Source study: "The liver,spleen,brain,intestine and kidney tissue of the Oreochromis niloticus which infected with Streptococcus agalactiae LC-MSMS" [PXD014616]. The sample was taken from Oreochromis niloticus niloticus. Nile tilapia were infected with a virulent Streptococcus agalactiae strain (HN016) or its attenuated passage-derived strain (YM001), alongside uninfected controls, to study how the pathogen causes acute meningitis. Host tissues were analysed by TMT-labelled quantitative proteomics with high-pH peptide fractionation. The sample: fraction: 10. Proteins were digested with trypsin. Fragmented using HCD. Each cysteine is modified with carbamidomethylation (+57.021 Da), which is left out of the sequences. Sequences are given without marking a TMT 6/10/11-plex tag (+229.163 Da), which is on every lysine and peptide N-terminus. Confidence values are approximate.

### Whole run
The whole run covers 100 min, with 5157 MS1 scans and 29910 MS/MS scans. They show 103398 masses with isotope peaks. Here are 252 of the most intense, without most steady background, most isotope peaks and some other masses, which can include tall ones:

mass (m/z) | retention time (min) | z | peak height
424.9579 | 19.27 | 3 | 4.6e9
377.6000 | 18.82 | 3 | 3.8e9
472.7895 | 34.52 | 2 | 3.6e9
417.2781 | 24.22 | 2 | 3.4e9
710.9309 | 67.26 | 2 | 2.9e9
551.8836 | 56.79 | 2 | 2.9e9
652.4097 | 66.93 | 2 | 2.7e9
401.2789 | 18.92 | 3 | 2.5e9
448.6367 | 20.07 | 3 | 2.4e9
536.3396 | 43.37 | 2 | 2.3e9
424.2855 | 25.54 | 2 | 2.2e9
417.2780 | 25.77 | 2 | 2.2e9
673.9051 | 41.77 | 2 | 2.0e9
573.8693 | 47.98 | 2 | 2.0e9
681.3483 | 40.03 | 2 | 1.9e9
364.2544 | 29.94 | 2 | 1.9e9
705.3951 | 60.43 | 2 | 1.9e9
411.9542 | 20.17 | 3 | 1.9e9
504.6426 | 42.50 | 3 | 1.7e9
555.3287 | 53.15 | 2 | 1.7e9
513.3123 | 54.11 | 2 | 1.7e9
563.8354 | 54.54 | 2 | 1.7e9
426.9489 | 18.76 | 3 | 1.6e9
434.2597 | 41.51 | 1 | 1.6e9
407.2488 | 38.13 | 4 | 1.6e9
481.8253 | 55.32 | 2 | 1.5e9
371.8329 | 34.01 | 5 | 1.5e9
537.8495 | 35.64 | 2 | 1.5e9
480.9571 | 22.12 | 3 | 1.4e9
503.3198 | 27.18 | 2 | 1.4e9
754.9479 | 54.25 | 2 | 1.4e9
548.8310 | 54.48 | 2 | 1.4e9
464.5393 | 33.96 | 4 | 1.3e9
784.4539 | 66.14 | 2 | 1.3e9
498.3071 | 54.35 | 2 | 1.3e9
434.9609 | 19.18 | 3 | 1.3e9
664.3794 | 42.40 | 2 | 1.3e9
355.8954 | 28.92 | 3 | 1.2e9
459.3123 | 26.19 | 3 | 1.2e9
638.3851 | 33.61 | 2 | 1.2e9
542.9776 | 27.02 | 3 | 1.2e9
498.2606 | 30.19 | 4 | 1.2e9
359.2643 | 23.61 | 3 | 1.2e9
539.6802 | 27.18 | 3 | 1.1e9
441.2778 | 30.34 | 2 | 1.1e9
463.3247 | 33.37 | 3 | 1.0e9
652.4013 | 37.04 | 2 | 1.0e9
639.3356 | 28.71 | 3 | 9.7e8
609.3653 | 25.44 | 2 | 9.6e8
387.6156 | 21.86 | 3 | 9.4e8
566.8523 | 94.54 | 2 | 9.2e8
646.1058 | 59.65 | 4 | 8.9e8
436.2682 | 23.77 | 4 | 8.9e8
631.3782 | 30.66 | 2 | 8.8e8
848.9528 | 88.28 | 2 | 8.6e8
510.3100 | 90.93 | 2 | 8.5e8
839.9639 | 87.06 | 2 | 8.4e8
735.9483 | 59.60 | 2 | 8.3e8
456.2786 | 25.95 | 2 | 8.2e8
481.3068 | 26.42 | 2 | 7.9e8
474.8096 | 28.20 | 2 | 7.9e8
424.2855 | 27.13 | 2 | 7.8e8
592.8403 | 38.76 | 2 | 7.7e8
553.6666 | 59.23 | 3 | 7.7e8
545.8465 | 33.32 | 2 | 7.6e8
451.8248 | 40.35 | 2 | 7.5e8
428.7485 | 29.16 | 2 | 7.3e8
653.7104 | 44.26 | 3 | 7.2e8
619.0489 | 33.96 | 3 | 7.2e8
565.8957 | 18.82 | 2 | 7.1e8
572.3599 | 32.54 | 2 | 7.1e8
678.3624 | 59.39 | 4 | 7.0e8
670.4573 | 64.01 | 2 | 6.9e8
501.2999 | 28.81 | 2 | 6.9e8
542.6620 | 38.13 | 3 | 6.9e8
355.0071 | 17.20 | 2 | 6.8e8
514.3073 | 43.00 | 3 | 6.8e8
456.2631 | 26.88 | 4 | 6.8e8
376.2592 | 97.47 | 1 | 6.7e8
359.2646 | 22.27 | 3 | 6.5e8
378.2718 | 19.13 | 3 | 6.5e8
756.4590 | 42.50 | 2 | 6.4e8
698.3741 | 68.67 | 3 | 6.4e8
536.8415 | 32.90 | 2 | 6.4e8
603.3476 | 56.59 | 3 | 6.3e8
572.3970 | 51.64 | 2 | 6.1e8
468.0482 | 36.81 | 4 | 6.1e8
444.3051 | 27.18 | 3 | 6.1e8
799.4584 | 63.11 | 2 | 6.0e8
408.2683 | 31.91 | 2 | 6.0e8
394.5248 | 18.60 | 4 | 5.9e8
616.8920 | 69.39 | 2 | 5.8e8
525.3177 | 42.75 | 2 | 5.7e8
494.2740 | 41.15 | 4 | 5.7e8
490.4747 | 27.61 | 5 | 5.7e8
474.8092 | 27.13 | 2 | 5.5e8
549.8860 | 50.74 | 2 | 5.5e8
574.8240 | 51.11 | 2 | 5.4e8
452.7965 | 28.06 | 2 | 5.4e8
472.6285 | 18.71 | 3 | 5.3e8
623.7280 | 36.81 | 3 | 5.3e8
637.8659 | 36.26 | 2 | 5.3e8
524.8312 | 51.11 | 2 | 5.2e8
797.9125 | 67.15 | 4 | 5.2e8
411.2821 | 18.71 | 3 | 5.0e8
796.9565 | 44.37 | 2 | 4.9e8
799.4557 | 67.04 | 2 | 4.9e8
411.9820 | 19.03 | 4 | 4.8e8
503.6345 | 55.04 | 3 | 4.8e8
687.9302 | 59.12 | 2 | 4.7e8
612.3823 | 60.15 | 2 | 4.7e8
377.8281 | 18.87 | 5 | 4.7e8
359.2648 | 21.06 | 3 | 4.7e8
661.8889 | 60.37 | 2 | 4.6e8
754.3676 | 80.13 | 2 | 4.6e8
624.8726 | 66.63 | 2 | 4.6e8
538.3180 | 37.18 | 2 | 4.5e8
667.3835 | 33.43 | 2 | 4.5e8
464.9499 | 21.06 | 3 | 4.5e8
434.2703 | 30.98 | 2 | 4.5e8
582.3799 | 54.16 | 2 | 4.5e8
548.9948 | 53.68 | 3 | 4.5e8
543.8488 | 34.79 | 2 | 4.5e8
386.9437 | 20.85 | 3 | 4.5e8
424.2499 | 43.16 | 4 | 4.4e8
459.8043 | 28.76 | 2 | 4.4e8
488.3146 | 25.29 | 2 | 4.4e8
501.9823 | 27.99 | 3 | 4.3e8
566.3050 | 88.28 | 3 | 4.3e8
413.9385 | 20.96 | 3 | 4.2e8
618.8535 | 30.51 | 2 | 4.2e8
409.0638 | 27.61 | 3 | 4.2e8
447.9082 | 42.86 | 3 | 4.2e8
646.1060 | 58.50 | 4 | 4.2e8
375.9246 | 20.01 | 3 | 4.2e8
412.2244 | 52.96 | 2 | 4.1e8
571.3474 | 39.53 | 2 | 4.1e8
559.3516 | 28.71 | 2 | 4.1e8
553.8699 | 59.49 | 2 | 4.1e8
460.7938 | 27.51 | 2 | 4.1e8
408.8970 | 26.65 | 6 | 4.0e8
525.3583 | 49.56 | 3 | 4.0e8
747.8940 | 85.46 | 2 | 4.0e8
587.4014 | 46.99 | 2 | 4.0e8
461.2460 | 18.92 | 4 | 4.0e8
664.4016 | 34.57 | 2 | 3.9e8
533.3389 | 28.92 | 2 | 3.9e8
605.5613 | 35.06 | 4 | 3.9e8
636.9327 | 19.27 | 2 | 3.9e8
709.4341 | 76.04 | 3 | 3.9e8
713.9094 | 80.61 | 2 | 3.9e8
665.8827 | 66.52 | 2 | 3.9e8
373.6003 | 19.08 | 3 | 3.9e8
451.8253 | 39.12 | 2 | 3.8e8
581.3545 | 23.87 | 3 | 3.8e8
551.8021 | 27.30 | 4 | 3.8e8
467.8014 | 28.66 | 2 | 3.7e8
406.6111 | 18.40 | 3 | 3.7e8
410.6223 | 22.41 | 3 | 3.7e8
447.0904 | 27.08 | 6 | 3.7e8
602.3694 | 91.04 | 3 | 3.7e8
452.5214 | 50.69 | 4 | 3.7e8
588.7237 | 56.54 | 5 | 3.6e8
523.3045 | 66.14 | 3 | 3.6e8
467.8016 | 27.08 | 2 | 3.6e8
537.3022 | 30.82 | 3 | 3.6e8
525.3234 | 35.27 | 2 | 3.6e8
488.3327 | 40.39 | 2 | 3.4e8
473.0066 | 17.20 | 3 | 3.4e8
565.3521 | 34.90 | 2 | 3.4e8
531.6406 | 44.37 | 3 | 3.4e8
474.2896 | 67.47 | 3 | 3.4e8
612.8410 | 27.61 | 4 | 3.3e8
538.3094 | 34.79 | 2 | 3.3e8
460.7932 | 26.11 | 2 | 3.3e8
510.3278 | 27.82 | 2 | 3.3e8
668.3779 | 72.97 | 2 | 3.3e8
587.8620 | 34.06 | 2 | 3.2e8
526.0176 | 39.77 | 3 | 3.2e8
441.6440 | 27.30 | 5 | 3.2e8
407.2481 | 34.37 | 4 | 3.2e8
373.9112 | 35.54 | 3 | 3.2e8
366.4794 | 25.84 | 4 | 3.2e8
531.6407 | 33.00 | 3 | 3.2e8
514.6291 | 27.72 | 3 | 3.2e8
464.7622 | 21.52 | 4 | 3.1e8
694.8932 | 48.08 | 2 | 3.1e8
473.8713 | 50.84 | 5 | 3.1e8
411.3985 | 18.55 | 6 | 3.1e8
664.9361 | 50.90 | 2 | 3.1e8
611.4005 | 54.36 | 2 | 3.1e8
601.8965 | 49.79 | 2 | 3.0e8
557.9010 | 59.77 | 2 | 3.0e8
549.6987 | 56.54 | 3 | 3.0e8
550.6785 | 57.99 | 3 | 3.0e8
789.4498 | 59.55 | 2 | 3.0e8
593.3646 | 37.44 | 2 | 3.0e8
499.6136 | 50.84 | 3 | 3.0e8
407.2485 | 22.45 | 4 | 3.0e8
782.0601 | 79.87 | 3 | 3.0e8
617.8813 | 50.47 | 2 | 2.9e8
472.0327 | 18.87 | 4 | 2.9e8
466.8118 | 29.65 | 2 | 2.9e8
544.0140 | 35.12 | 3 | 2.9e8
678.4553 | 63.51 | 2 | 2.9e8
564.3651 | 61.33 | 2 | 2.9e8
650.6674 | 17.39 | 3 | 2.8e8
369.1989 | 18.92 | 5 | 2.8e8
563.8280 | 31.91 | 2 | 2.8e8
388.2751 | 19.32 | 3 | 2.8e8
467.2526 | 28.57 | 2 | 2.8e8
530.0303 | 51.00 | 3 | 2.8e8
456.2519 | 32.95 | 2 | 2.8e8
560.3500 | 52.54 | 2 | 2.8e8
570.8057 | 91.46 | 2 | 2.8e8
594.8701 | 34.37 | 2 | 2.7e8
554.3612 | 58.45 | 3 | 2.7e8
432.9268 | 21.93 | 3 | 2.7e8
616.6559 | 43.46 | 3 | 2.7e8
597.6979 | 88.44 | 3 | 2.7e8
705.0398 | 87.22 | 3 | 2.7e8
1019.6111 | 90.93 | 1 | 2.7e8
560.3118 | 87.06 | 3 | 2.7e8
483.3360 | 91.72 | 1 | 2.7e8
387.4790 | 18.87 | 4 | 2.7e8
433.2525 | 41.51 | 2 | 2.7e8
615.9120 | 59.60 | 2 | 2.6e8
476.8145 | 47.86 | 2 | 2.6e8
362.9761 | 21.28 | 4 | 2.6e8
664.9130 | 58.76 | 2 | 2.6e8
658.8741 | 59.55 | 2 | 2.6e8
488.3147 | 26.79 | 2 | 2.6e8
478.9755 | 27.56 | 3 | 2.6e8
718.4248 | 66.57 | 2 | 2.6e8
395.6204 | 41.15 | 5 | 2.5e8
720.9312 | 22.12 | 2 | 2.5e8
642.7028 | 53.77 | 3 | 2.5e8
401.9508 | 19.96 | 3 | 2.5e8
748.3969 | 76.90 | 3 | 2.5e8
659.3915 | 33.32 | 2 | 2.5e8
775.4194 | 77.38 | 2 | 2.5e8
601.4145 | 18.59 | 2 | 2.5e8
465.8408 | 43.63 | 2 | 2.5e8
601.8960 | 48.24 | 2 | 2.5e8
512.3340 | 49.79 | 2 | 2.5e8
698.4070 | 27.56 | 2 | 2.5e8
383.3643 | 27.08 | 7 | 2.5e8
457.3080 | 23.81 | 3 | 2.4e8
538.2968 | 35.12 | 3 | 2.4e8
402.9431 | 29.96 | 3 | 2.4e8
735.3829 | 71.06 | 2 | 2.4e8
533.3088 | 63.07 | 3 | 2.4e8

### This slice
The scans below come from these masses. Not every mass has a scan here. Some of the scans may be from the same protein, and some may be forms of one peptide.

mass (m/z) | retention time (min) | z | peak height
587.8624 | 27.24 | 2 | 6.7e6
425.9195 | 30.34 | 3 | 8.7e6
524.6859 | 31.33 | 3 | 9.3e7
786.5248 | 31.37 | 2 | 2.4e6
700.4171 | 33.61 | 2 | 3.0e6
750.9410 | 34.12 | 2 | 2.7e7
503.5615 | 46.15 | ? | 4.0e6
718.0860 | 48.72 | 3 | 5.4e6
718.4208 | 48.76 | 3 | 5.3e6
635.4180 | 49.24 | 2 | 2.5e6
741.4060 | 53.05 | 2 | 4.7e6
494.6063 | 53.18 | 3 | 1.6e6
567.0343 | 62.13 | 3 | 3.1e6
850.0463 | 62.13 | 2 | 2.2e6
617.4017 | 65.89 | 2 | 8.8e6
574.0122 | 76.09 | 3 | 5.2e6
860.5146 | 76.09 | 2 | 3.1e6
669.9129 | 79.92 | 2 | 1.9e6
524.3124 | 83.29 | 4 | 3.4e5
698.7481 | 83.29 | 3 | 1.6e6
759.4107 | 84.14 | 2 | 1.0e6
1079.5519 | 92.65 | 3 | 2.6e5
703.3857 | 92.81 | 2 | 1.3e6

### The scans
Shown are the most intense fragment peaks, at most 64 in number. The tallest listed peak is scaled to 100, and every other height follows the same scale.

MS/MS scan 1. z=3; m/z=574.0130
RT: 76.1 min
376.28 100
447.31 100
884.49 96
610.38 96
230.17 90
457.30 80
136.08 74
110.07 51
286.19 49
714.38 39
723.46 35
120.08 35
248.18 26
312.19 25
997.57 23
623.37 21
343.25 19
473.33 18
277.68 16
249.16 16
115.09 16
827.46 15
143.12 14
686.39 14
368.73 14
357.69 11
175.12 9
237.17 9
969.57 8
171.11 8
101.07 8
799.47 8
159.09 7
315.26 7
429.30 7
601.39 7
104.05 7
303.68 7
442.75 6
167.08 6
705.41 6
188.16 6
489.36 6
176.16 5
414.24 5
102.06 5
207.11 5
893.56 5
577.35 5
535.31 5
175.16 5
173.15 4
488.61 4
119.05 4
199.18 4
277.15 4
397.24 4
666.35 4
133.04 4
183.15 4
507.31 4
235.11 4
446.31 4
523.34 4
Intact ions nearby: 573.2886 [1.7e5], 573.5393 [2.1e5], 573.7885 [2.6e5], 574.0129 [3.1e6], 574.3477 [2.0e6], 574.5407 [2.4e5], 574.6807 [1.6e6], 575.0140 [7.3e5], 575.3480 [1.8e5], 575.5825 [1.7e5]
Ranked matches:
#1 LNPCLGILYAK | 0.99
Protein: ST13 Hsp70 interacting protein (ST13, I3JP42)
What each peak is:
376.28 y1
447.31 y2
610.38 y3
723.46 y4
893.56 y6
343.25 b1
457.30 b2
714.38 b4
827.46 b5
884.49 b6
997.57 b7
315.26 a1
429.30 a2
686.39 a4
799.47 a5
969.57 a7
143.12 int LG-28
171.11 int LG
207.11 int YA-28
235.11 int YA
249.16 int LY-28
277.15 int LY
133.04 C(cam) immonium
136.08 Y immonium
230.17 tag ion

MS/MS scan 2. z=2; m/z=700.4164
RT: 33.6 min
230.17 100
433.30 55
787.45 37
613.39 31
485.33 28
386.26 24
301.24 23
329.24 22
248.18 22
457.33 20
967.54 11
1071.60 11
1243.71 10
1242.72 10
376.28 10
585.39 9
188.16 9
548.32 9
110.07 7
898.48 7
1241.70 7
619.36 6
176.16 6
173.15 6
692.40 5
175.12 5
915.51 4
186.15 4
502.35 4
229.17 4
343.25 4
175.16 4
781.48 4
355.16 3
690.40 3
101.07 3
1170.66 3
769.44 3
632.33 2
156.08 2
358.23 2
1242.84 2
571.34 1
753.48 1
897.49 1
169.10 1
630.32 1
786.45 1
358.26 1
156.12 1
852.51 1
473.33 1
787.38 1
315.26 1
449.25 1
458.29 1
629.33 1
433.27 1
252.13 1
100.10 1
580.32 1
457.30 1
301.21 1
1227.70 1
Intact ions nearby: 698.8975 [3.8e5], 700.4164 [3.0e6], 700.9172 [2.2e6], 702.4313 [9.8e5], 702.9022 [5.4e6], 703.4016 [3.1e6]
Ranked matches:
#1 VGVQPAADGK | 0.99
Protein: Large ribosomal subunit protein eL28 (RPL28, I3JKP6)
What each peak is:
376.28 y1
433.30 y2
548.32 y3
619.36 y4
690.40 y5
787.45 y6
915.51 y7
1071.60 y9
329.24 b1
386.26 b2
485.33 b3
613.39 b4
781.48 b6
852.51 b7
967.54 b8
769.44 y6-18
897.49 y7-18
898.48 y7-17
449.25 y7-18^2
301.24 a1
358.26 a2
457.33 a3
585.39 a4
753.48 a6
169.10 int PA
355.16 int PAAD
101.07 Q immonium
230.17 tag ion

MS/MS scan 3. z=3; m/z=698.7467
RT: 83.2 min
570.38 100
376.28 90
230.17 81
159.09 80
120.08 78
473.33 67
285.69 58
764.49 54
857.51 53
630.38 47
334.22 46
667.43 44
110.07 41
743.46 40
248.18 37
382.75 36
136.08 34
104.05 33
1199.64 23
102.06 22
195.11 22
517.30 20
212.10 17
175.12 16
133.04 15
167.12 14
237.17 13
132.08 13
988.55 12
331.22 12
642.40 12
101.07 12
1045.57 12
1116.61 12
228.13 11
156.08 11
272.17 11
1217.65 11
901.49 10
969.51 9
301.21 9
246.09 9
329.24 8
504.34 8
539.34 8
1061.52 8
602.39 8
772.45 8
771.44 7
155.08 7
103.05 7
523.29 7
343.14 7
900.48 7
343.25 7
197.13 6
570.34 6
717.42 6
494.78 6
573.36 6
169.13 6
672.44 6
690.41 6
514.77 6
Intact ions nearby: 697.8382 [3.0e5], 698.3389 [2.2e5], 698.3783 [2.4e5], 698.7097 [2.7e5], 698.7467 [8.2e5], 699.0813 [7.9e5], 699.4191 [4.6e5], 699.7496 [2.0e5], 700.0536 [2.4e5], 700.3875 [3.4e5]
Ranked matches:
#1 TWLLNMGATIPPPPK | 0.99
Protein: ST13 Hsp70 interacting protein (ST13, I3JP42)
What each peak is:
376.28 y1
473.33 y2
237.17 y2^2
570.38 y3
285.69 y3^2
667.43 y4
334.22 y4^2
764.49 y5
382.75 y5^2
331.22 b1
517.30 b2
630.38 b3
743.46 b4
857.51 b5
988.55 b6
1045.57 b7
1116.61 b8
1217.65 b9
1199.64 b9-18
602.39 a3
167.12 int PP-28
195.11 int PP
228.13 int LN
246.09 int NM
104.05 M immonium
159.09 W immonium
230.17 tag ion

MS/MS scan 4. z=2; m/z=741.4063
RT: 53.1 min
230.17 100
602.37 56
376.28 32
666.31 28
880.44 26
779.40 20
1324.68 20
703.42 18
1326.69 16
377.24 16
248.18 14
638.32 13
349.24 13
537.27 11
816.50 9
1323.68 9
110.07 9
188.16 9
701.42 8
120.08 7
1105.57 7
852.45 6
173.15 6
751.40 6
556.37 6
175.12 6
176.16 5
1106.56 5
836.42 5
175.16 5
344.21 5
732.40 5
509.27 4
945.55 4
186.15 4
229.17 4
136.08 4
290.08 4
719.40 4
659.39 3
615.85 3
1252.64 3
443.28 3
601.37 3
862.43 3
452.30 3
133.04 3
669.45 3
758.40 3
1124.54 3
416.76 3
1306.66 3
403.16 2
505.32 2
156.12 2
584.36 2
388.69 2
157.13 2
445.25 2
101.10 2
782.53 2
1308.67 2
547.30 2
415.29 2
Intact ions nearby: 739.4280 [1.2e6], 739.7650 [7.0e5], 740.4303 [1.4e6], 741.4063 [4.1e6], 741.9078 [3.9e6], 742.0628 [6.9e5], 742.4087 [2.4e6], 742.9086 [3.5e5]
Ranked matches:
#1 FCELTPEK | 0.99
Protein: T-complex protein 1 subunit epsilon (CCT5, A0A669AYJ1)
What each peak is:
376.28 y1
505.32 y2
602.37 y3
703.42 y4
816.50 y5
945.55 y6
1105.57 y7
377.24 b1
537.27 b2
666.31 b3
779.40 b4
880.44 b5
584.36 y3-18
862.43 b5-18
349.24 a1
509.27 a2
638.32 a3
751.40 a4
852.45 a5
732.40 parent-18^2
290.08 int CE
403.16 int CEL
120.08 F immonium
133.04 C(cam) immonium
230.17 tag ion
Probable second peptide in the scan: NVIILPNNK (2+), giving b2 443.28, b3 556.37, b4 669.45, y4 701.42, b5 782.53

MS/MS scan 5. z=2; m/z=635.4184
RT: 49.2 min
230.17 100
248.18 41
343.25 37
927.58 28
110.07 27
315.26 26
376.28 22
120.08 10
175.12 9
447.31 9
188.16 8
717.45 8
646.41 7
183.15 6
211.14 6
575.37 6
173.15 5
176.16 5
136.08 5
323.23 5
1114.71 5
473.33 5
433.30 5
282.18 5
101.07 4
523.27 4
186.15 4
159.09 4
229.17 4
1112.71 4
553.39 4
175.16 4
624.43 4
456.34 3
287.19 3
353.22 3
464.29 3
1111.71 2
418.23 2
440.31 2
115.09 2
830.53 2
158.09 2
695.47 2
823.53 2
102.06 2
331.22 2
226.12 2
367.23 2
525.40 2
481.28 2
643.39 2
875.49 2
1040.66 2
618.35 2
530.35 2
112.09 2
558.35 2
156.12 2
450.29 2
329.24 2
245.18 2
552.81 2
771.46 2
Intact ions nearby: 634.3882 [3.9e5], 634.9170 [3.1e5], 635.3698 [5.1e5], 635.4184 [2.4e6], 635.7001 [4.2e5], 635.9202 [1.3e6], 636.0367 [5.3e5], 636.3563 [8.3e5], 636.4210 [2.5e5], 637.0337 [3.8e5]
Ranked matches:
#1 LPLAAQAK | 0.99
Protein: Ubiquitin-protein ligase E3A (UBE3A, I3J772)
What each peak is:
376.28 y1
447.31 y2
575.37 y3
646.41 y4
717.45 y5
830.53 y6
927.58 y7
464.29 y7^2
343.25 b1
440.31 b2
553.39 b3
624.43 b4
695.47 b5
823.53 b6
558.35 y3-17
315.26 a1
525.40 a3
282.18 int PLA
353.22 int PLAA
481.28 int PLAAQ
101.07 Q immonium
230.17 tag ion

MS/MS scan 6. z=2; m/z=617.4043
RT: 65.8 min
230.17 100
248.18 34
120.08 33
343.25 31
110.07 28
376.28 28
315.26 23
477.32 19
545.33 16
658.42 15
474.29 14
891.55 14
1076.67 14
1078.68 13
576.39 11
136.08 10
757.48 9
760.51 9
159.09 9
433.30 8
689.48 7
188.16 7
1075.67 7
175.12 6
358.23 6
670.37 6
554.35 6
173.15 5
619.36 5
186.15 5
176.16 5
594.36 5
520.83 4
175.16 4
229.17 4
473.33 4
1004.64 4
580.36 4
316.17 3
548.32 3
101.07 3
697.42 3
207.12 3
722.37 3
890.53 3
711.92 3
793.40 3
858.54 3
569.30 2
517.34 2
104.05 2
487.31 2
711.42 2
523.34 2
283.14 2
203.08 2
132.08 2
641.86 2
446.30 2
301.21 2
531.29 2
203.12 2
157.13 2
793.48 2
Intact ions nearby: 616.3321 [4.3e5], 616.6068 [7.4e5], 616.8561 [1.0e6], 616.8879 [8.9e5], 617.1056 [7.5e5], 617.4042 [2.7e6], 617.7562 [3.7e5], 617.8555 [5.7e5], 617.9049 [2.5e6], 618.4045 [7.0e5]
Ranked matches:
#1 IMALVTK | 0.90
#2 LMALVTK | 0.05
The sequence fits with Ile and with Leu.
Protein: ST13 Hsp70 interacting protein (ST13, I3JP42)
What each peak is for the leading candidate:
376.28 y1
477.32 y2
576.39 y3
689.48 y4
760.51 y5
891.55 y6
343.25 b1
474.29 b2
545.33 b3
658.42 b4
757.48 b5
858.54 b6
315.26 a1
446.30 a2
517.34 a3
316.17 int MAL
104.05 M immonium
230.17 tag ion

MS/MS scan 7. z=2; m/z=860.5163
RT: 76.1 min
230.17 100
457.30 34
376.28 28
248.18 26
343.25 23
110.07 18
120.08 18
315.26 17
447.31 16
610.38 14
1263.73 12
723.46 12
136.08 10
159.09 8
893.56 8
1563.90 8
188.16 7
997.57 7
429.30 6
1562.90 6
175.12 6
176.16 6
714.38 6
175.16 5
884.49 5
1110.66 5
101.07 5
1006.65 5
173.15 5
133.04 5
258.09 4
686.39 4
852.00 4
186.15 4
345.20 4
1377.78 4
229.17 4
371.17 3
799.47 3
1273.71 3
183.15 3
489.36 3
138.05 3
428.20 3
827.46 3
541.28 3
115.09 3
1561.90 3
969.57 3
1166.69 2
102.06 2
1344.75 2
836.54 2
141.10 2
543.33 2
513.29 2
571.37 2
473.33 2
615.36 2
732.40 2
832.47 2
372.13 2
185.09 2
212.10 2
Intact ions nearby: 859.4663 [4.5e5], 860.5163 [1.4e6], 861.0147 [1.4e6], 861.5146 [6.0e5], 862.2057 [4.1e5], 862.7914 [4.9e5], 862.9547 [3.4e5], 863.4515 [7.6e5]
The same neutral mass as scan 1, in a different charge state and at about the same time. Shared peaks include that scan's b5, b6, b7, y1, y2, y3, y4 and y6.
Ranked matches:
#1 LNPCLGILYAK | 0.99
Protein: ST13 Hsp70 interacting protein (ST13, I3JP42)
What each peak is:
376.28 y1
447.31 y2
610.38 y3
723.46 y4
836.54 y5
893.56 y6
1006.65 y7
1166.69 y8
1263.73 y9
1377.78 y10
343.25 b1
457.30 b2
714.38 b4
827.46 b5
884.49 b6
997.57 b7
1110.66 b8
1273.71 b9
1344.75 b10
315.26 a1
429.30 a2
686.39 a4
799.47 a5
969.57 a7
852.00 parent-17^2
212.10 int NP
258.09 int PC
371.17 int PCL
372.13 int NPC
428.20 int PCLG
541.28 int PCLGI
133.04 C(cam) immonium
136.08 Y immonium
230.17 tag ion

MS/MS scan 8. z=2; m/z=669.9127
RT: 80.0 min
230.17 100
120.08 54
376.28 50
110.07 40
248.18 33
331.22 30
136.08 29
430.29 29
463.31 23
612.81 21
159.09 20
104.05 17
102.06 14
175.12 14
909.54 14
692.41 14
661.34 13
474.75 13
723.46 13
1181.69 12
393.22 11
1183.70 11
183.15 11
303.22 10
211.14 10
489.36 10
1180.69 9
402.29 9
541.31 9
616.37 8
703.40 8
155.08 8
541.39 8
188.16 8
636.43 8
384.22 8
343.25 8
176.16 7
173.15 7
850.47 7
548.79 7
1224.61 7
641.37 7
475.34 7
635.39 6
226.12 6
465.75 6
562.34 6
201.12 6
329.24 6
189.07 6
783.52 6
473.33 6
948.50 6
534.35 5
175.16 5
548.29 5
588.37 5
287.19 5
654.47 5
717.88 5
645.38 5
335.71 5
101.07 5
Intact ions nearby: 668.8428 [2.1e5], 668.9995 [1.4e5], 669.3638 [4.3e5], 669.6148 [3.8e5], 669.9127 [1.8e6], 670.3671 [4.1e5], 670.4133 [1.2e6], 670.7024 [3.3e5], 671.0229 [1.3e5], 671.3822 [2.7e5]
Ranked matches:
#1 TVWSFLK | 0.99
Protein: Protein transport protein Sec31A (SEC31A, I3KE22)
What each peak is:
376.28 y1
489.36 y2
636.43 y3
723.46 y4
909.54 y5
331.22 b1
430.29 b2
616.37 b3
703.40 b4
850.47 b5
303.22 a1
402.29 a2
588.37 a3
120.08 F immonium
159.09 W immonium
230.17 tag ion

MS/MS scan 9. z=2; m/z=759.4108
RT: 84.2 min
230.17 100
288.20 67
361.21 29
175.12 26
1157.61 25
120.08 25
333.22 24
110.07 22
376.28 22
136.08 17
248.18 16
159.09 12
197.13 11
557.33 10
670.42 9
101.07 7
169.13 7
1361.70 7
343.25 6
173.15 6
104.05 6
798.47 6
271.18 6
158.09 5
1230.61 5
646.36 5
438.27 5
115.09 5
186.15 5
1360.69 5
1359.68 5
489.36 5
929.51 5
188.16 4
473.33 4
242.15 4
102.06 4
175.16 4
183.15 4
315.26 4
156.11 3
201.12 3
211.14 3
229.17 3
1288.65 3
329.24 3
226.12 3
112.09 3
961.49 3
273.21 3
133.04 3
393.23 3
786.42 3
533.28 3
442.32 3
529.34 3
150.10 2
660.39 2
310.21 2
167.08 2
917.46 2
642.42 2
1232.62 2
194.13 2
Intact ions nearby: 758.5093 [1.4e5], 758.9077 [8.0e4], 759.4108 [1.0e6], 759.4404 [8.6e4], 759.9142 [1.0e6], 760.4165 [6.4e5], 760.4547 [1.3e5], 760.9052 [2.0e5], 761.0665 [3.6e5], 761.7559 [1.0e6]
Ranked matches:
#1 MPVIQMWDLR | 0.99
Protein: Protein transport protein Sec31A (SEC31A, I3KE22)
What each peak is:
175.12 y1
288.20 y2
961.49 y7
1157.61 y9
361.21 b1
557.33 b3
670.42 b4
798.47 b5
929.51 b6
1230.61 b8
158.09 y1-17
271.18 y2-17
333.22 a1
529.34 a3
642.42 a4
310.21 int PVI
438.27 int PVIQ
101.07 Q immonium
104.05 M immonium
112.09 R-17 immonium
159.09 W immonium
230.17 tag ion

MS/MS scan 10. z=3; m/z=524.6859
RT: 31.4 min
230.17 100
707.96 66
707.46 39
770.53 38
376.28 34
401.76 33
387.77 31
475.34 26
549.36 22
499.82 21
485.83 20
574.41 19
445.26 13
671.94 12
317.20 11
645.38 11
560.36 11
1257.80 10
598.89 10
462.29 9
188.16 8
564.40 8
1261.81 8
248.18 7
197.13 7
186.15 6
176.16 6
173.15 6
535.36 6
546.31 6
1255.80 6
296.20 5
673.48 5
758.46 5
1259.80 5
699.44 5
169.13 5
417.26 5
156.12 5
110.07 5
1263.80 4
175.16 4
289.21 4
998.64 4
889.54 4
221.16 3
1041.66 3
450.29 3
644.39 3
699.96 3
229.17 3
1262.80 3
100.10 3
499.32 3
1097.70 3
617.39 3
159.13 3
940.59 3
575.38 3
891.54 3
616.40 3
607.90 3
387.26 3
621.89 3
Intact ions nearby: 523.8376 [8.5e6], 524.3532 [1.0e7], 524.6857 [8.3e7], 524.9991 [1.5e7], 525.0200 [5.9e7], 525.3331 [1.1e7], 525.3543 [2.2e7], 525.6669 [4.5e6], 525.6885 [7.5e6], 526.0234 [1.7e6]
Ranked matches:
#1 SQKPVVVK | 0.99
Protein: Large ribosomal subunit protein eL28 (RPL28, I3JKP6)
What each peak is:
376.28 y1
475.34 y2
574.41 y3
673.48 y4
770.53 y5
564.40 y6^2
317.20 b1
445.26 b2
401.76 b3^2
450.29 b4^2
998.64 b5
499.82 b5^2
1097.70 b6
549.36 b6^2
598.89 b7^2
289.21 a1
417.26 a2
296.20 int PVV
230.17 tag ion

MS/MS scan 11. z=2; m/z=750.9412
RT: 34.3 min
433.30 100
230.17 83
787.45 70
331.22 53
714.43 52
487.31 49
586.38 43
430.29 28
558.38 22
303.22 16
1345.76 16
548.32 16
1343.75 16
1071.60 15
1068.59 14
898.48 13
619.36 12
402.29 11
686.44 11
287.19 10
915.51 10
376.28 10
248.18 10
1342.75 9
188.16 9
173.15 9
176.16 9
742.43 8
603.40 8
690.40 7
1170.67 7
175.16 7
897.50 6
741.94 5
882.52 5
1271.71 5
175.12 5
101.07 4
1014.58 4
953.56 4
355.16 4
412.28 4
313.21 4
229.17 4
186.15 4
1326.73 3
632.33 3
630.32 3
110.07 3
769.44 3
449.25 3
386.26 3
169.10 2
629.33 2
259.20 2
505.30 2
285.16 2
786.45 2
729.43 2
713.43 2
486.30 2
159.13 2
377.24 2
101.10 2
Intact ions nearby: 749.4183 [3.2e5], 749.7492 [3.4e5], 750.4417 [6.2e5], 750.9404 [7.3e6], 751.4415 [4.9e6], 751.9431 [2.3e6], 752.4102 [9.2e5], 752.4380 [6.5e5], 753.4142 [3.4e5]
Relative to scan 2, this peptide measures about 101.05 Da heavier. Recurring here: scan 2's y1, y2, y3, y4, y5, y6, y7 and y9. Moved by the same mass: scan 2's b1 to 430.29 (b2 here), b2 to 487.31 (b3 here), b3 to 586.38 (b4 here), b4 to 714.43 (b5 here), b6 to 882.52 (b7 here).
Ranked matches:
#1 TVGVQPAADGK | 0.99
Protein: Large ribosomal subunit protein eL28 (RPL28, I3JKP6)
What each peak is:
376.28 y1
433.30 y2
548.32 y3
619.36 y4
690.40 y5
787.45 y6
915.51 y7
1014.58 y8
1071.60 y9
1170.67 y10
331.22 b1
430.29 b2
487.31 b3
586.38 b4
714.43 b5
882.52 b7
953.56 b8
1068.59 b9
769.44 y6-18
897.50 y7-18
898.48 y7-17
449.25 y7-18^2
412.28 b2-18
303.22 a1
402.29 a2
558.38 a4
686.44 a5
741.94 parent-18^2
742.43 parent-17^2
169.10 int PA
285.16 int GVQ
355.16 int PAAD
101.07 Q immonium
230.17 tag ion

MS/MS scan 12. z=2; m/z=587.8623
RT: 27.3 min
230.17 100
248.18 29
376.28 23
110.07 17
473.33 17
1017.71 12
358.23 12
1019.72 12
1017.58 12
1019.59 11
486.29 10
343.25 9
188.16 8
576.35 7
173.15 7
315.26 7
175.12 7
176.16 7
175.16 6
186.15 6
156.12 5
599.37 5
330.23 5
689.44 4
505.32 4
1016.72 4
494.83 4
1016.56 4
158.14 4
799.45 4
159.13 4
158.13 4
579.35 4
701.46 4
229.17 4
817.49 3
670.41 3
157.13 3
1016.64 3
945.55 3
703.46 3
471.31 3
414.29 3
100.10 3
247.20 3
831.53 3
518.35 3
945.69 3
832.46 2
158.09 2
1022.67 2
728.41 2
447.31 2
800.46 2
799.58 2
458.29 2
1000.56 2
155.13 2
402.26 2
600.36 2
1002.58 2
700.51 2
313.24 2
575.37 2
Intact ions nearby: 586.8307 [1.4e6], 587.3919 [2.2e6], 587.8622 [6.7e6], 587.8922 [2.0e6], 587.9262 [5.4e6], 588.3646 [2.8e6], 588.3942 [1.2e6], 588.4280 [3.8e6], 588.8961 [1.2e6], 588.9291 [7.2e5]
Ranked matches:
#1 NAAIAEK | 0.70
#2 IGAQEAK | 0.05
#3 none of these | 0.25
The evidence is split between these peptides.
Protein: catechol O-methyltransferase (TOMT, I3KJ07), if the peptide is right
What each peak is for the leading candidate:
376.28 y1
505.32 y2
576.35 y3
689.44 y4
486.29 b3
599.37 b4
670.41 b5
799.45 b6
458.29 a3
579.35 parent-17^2
230.17 tag ion

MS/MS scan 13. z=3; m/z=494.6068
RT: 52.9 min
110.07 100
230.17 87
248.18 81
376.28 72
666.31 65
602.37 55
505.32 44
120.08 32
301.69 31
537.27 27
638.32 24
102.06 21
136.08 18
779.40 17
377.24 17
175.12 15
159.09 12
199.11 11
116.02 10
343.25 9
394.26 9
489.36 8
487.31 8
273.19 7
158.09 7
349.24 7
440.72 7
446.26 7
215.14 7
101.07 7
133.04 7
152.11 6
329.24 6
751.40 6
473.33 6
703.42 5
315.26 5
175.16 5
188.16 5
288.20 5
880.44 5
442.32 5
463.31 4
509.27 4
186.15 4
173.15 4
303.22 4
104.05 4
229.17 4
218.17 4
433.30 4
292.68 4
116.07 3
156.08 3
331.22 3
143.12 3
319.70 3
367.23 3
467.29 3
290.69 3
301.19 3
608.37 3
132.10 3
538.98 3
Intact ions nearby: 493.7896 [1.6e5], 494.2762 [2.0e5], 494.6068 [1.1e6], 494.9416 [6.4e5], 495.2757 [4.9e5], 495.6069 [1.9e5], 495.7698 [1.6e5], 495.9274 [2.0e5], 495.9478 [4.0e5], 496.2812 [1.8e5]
Same neutral mass as scan 4, at another charge and at about the same time. Recurring here: scan 4's b2, b3, b4, b5, y1, y2, y3 and y4.
Ranked matches:
#1 FCELTPEK | 0.99
Protein: T-complex protein 1 subunit epsilon (CCT5, A0A669AYJ1)
What each peak is:
376.28 y1
505.32 y2
602.37 y3
301.69 y3^2
703.42 y4
377.24 b1
537.27 b2
666.31 b3
779.40 b4
880.44 b5
487.31 y2-18
292.68 y3-18^2
349.24 a1
509.27 a2
638.32 a3
751.40 a4
199.11 int TP
215.14 int LT
102.06 E immonium
120.08 F immonium
133.04 C(cam) immonium
230.17 tag ion

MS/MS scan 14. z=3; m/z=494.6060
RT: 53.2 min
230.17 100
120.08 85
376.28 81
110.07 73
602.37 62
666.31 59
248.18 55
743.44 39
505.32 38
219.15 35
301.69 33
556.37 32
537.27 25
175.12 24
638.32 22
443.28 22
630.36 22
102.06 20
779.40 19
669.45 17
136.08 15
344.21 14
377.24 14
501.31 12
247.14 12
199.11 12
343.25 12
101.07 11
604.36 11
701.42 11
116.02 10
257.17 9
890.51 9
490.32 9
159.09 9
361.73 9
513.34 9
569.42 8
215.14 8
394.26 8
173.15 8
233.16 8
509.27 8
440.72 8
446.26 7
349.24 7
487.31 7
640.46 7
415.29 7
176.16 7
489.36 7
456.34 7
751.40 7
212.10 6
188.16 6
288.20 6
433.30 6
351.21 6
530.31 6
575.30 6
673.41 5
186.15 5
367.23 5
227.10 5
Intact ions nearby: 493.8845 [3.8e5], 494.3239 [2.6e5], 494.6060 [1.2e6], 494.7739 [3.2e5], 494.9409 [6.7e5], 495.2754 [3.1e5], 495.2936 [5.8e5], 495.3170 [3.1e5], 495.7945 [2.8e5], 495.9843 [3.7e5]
Same neutral mass as scan 4, at another charge and at about the same time. Shared peaks include that scan's b1, b2, b3, b4, y1, y2 and y3.
Ranked matches:
#1 FCELTPEK | 0.99
Protein: T-complex protein 1 subunit epsilon (CCT5, A0A669AYJ1)
What each peak is:
376.28 y1
505.32 y2
602.37 y3
301.69 y3^2
377.24 b1
537.27 b2
666.31 b3
779.40 b4
487.31 y2-18
349.24 a1
509.27 a2
638.32 a3
751.40 a4
102.06 E immonium
120.08 F immonium
230.17 tag ion

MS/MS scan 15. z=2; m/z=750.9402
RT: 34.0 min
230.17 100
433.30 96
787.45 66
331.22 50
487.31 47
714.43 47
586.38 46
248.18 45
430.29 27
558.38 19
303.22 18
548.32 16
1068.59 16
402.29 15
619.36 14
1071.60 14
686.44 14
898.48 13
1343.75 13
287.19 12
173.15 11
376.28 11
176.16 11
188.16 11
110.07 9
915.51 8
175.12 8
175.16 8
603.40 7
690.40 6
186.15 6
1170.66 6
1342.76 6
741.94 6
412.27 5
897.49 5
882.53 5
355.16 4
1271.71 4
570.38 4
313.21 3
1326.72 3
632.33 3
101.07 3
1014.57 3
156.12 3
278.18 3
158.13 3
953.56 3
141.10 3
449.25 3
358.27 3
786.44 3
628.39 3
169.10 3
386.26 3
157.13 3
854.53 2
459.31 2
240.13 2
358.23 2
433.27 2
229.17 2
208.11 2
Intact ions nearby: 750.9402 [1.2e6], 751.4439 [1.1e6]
The same precursor as scan 11 and at about the same time. Recurring here: that scan's y3, y4, y5, y6, y7, y8, y9 and y10.
Ranked matches:
#1 TVGVQPAADGK | 0.99
Protein: Large ribosomal subunit protein eL28 (RPL28, I3JKP6)
What each peak is:
376.28 y1
433.30 y2
548.32 y3
619.36 y4
690.40 y5
787.45 y6
915.51 y7
1014.57 y8
1071.60 y9
1170.66 y10
331.22 b1
430.29 b2
487.31 b3
586.38 b4
714.43 b5
882.53 b7
953.56 b8
1068.59 b9
358.27 y1-18
897.49 y7-18
898.48 y7-17
449.25 y7-18^2
412.27 b2-18
303.22 a1
402.29 a2
459.31 a3
558.38 a4
686.44 a5
854.53 a7
741.94 parent-18^2
141.10 int PA-28
169.10 int PA
240.13 int PAA
355.16 int PAAD
101.07 Q immonium
230.17 tag ion

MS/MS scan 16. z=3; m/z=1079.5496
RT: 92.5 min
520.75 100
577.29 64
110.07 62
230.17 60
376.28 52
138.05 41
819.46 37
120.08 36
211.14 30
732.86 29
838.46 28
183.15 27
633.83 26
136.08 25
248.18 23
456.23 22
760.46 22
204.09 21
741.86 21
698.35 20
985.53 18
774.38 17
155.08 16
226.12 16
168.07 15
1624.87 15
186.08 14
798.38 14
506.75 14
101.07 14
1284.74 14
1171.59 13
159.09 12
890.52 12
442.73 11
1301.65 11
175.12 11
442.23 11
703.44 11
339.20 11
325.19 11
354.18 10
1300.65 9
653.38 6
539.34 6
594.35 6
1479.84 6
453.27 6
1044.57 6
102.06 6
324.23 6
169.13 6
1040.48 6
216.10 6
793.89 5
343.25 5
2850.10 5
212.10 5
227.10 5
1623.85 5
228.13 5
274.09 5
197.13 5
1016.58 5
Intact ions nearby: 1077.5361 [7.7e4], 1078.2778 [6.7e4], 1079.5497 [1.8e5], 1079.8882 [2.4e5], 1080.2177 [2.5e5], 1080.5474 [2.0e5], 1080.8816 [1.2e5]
Ranked matches:
#1 ETGQEHELIESMPLLEWFANNYK | 0.99
Protein: Eukaryotic peptide chain release factor subunit 1 (ETF1, A0A669B6Y8)
What each peak is:
376.28 y1
539.34 y2
653.38 y3
838.46 y5
985.53 y6
1300.65 y8
774.38 b5
456.23 b6^2
1040.48 b7
520.75 b7^2
577.29 b8^2
633.83 b9^2
698.35 b10^2
741.86 b11^2
732.86 b11-18^2
798.38 b12-18^2
183.15 int PL-28
211.14 int PL
324.23 int PLL
453.27 int PLLE
101.07 Q immonium
102.06 E immonium
110.07 H immonium
120.08 F immonium
136.08 Y immonium
159.09 W immonium
230.17 tag ion
1301.65 y8 isotope

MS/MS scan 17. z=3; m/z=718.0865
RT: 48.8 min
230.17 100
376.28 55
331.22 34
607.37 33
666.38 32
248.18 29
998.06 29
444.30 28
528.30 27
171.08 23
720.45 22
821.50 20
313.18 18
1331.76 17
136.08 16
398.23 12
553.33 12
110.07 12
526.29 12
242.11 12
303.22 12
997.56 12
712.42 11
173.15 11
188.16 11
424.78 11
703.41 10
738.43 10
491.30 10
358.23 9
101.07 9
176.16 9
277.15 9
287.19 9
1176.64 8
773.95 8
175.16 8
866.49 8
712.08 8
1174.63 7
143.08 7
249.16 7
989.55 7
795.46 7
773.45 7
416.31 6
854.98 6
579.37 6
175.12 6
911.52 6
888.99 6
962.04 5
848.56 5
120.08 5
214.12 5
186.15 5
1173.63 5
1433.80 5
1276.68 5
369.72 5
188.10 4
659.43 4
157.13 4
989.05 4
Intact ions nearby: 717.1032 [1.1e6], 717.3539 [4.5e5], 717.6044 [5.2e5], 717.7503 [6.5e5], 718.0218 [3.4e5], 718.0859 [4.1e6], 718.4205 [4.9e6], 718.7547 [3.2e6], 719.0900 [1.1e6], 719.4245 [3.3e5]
Ranked matches:
#1 TLYLTPEQEKDK | 0.99
Protein: Eukaryotic peptide chain release factor subunit 1 (ETF1, A0A669B6Y8)
What each peak is:
376.28 y1
491.30 y2
848.56 y3
424.78 y3^2
553.33 y5^2
1331.76 y7
666.38 y7^2
773.45 y9^2
854.98 y10^2
911.52 y11^2
331.22 b1
444.30 b2
607.37 b3
720.45 b4
821.50 b5
888.99 b11^2
303.22 a1
416.31 a2
579.37 a3
712.08 parent-18^3
712.42 parent-17^3
249.16 int LY-28
277.15 int LY
101.07 Q immonium
136.08 Y immonium
230.17 tag ion
773.95 y9^2 isotope

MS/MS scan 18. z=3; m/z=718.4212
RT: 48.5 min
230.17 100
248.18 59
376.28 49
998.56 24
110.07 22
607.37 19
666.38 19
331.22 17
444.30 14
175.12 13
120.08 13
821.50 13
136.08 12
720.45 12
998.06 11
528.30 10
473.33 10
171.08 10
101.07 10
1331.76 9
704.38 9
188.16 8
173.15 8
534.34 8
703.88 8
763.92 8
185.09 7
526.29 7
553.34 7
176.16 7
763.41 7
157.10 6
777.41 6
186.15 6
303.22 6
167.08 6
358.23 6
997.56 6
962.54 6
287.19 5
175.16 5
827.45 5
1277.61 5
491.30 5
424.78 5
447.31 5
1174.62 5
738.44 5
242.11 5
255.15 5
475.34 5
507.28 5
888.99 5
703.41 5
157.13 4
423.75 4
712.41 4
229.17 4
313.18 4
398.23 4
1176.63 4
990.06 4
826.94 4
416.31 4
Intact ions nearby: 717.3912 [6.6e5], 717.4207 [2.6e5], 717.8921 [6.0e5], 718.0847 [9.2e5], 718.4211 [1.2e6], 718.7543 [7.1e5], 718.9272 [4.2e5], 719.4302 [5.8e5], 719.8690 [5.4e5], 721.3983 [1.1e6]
Ranked matches:
#1 TLYLTPEQEKDK via the M+1 peak | 0.99
Protein: Eukaryotic peptide chain release factor subunit 1 (ETF1, A0A669B6Y8)
What each peak is:
376.28 y1
491.30 y2
424.78 y3^2
553.34 y5^2
1331.76 y7
666.38 y7^2
331.22 b1
444.30 b2
607.37 b3
720.45 b4
821.50 b5
888.99 b11^2
303.22 a1
416.31 a2
712.41 parent-17^3
101.07 Q immonium
136.08 Y immonium
230.17 tag ion

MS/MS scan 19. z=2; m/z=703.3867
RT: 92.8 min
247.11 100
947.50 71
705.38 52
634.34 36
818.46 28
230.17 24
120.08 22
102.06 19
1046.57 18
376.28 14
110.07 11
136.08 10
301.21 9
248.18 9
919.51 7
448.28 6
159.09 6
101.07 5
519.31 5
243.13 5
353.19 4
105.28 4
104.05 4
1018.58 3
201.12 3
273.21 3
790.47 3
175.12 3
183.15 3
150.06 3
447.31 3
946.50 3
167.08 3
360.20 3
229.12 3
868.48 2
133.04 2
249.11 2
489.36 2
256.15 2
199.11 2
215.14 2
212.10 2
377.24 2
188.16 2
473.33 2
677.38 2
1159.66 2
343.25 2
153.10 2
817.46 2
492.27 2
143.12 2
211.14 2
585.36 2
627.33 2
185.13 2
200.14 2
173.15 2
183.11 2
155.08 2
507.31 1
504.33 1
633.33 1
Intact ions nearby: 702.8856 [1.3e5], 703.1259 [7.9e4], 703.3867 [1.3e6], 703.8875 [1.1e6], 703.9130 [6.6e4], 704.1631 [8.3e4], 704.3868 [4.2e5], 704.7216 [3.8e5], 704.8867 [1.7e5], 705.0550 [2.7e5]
Ranked matches:
#1 AFADALEVIPM | 0.99
Protein: T-complex protein 1 subunit epsilon (CCT5, A0A669AYJ1)
What each peak is:
150.06 y1
247.11 y2
360.20 y3
301.21 b1
448.28 b2
519.31 b3
634.34 b4
705.38 b5
818.46 b6
947.50 b7
1046.57 b8
1159.66 b9
273.21 a1
677.38 a5
790.47 a6
919.51 a7
1018.58 a8
183.15 int IP-28
185.13 int AL
201.12 int EV-28
211.14 int IP
215.14 int LE-28
229.12 int EV
243.13 int LE
102.06 E immonium
104.05 M immonium
120.08 F immonium
230.17 tag ion

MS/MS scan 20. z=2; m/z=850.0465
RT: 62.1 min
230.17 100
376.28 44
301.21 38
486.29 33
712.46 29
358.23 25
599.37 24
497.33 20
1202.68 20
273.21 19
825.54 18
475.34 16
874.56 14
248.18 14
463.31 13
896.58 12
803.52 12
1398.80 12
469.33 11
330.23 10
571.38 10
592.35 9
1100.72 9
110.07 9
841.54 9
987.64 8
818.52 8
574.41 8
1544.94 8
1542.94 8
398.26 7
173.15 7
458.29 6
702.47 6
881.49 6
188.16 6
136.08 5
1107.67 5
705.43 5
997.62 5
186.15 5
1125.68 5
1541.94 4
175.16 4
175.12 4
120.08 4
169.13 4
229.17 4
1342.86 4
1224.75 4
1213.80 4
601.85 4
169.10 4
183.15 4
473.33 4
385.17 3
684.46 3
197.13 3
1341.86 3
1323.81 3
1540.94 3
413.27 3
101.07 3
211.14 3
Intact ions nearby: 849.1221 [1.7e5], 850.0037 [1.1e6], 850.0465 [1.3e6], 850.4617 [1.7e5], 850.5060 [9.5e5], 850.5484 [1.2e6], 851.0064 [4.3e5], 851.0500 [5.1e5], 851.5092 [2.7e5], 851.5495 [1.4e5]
Ranked matches:
#1 QQILLATQVVK | 0.99
Protein: T-complex protein 1 subunit epsilon (CCT5, A0A669AYJ1)
What each peak is:
376.28 y1
475.34 y2
574.41 y3
702.47 y4
803.52 y5
874.56 y6
987.64 y7
1100.72 y8
1213.80 y9
1341.86 y10
358.23 b1
486.29 b2
599.37 b3
712.46 b4
825.54 b5
896.58 b6
997.62 b7
1125.68 b8
1224.75 b9
1323.81 b10
684.46 y4-18
1107.67 b8-18
330.23 a1
458.29 a2
571.38 a3
841.54 parent-17^2
101.07 Q immonium
230.17 tag ion
1342.86 y10 isotope
Probable second peptide in the scan: APVPATDLLESK (2+), giving b2 398.26, y2 463.31, b3 497.33, y3 592.35, y4 705.43, y5 818.52, b7 881.49, y9 1202.68, y11 1398.80

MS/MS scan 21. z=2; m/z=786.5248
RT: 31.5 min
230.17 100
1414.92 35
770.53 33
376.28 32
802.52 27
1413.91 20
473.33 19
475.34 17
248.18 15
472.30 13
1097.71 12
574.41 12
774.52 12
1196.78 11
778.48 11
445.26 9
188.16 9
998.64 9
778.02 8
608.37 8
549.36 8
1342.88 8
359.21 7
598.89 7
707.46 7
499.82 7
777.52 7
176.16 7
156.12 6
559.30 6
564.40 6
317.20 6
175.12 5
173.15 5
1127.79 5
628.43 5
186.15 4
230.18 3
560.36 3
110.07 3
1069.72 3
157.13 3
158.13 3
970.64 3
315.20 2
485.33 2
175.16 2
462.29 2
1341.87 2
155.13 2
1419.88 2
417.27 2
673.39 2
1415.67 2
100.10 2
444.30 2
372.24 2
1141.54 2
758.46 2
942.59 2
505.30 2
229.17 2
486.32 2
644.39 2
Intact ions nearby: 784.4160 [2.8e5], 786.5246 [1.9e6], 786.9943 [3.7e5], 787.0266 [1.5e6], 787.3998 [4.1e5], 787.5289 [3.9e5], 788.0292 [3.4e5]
The same neutral mass as scan 10, in a different charge state and at about the same time. Recurring here: scan 10's b6, b6^2, b7^2, y1, y2, y3, y5 and y6^2.
Ranked matches:
#1 SQKPVVVK | 0.99
Protein: Large ribosomal subunit protein eL28 (RPL28, I3JKP6)
What each peak is:
376.28 y1
475.34 y2
574.41 y3
770.53 y5
1127.79 y6
564.40 y6^2
628.43 y7^2
317.20 b1
445.26 b2
802.52 b3
998.64 b5
499.82 b5^2
1097.71 b6
549.36 b6^2
1196.78 b7
598.89 b7^2
417.27 a2
774.52 a3
970.64 a5
1069.72 a6
777.52 parent-18^2
778.02 parent-17^2
486.32 int QK
230.17 tag ion

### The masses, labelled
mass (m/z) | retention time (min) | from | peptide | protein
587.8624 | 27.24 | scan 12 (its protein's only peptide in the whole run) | NAAIAEK (uncertain) | TOMT, if the peptide is right (rests on one peptide)
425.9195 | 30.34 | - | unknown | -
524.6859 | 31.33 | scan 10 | SQKPVVVK | RPL28
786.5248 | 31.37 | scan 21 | SQKPVVVK | RPL28
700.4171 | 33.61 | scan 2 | VGVQPAADGK | RPL28
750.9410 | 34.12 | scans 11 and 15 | TVGVQPAADGK | RPL28
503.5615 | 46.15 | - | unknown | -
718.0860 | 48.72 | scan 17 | TLYLTPEQEKDK | ETF1
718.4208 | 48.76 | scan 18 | TLYLTPEQEKDK via the M+1 peak | ETF1
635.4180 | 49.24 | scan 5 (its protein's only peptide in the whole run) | LPLAAQAK | UBE3A (rests on one peptide)
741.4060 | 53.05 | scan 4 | FCELTPEK | CCT5
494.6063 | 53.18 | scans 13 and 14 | FCELTPEK | CCT5
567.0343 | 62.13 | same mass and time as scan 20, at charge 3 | QQILLATQVVK | CCT5
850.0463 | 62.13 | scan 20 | QQILLATQVVK | CCT5
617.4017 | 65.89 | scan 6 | IMALVTK | ST13
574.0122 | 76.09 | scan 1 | LNPCLGILYAK | ST13
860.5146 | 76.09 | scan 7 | LNPCLGILYAK | ST13
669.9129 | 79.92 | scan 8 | TVWSFLK | SEC31A
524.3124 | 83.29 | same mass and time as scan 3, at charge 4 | TWLLNMGATIPPPPK | ST13
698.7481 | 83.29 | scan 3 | TWLLNMGATIPPPPK | ST13
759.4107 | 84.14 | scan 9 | MPVIQMWDLR | SEC31A
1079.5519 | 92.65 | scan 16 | ETGQEHELIESMPLLEWFANNYK | ETF1
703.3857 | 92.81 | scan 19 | AFADALEVIPM | CCT5

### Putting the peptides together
- Scans 1, 3, 6 and 7: 3 peptides of ST13 Hsp70 interacting protein (ST13, I3JP42). These scans cover residues 33-47, 148-158 and 347-353 of its 364 residues.
- Scans 2, 10, 11, 15 and 21: 3 peptides of Large ribosomal subunit protein eL28 (RPL28, I3JKP6). These scans cover residues 53-63 and 125-132 of its 142 residues.
- Scans 4, 13, 14, 19 and 20: 3 peptides of T-complex protein 1 subunit epsilon (CCT5, A0A669AYJ1). These scans cover residues 345-352, 450-460 and 515-525 of its 541 residues.
- Scans 8 and 9: 2 peptides of Protein transport protein Sec31A (SEC31A, I3KE22). These scans cover residues 238-247 and 470-476 of its 1365 residues.
- Scans 16, 17 and 18: 2 peptides of Eukaryotic peptide chain release factor subunit 1 (ETF1, A0A669B6Y8). These scans cover residues 349-360 and 367-389 of its 439 residues.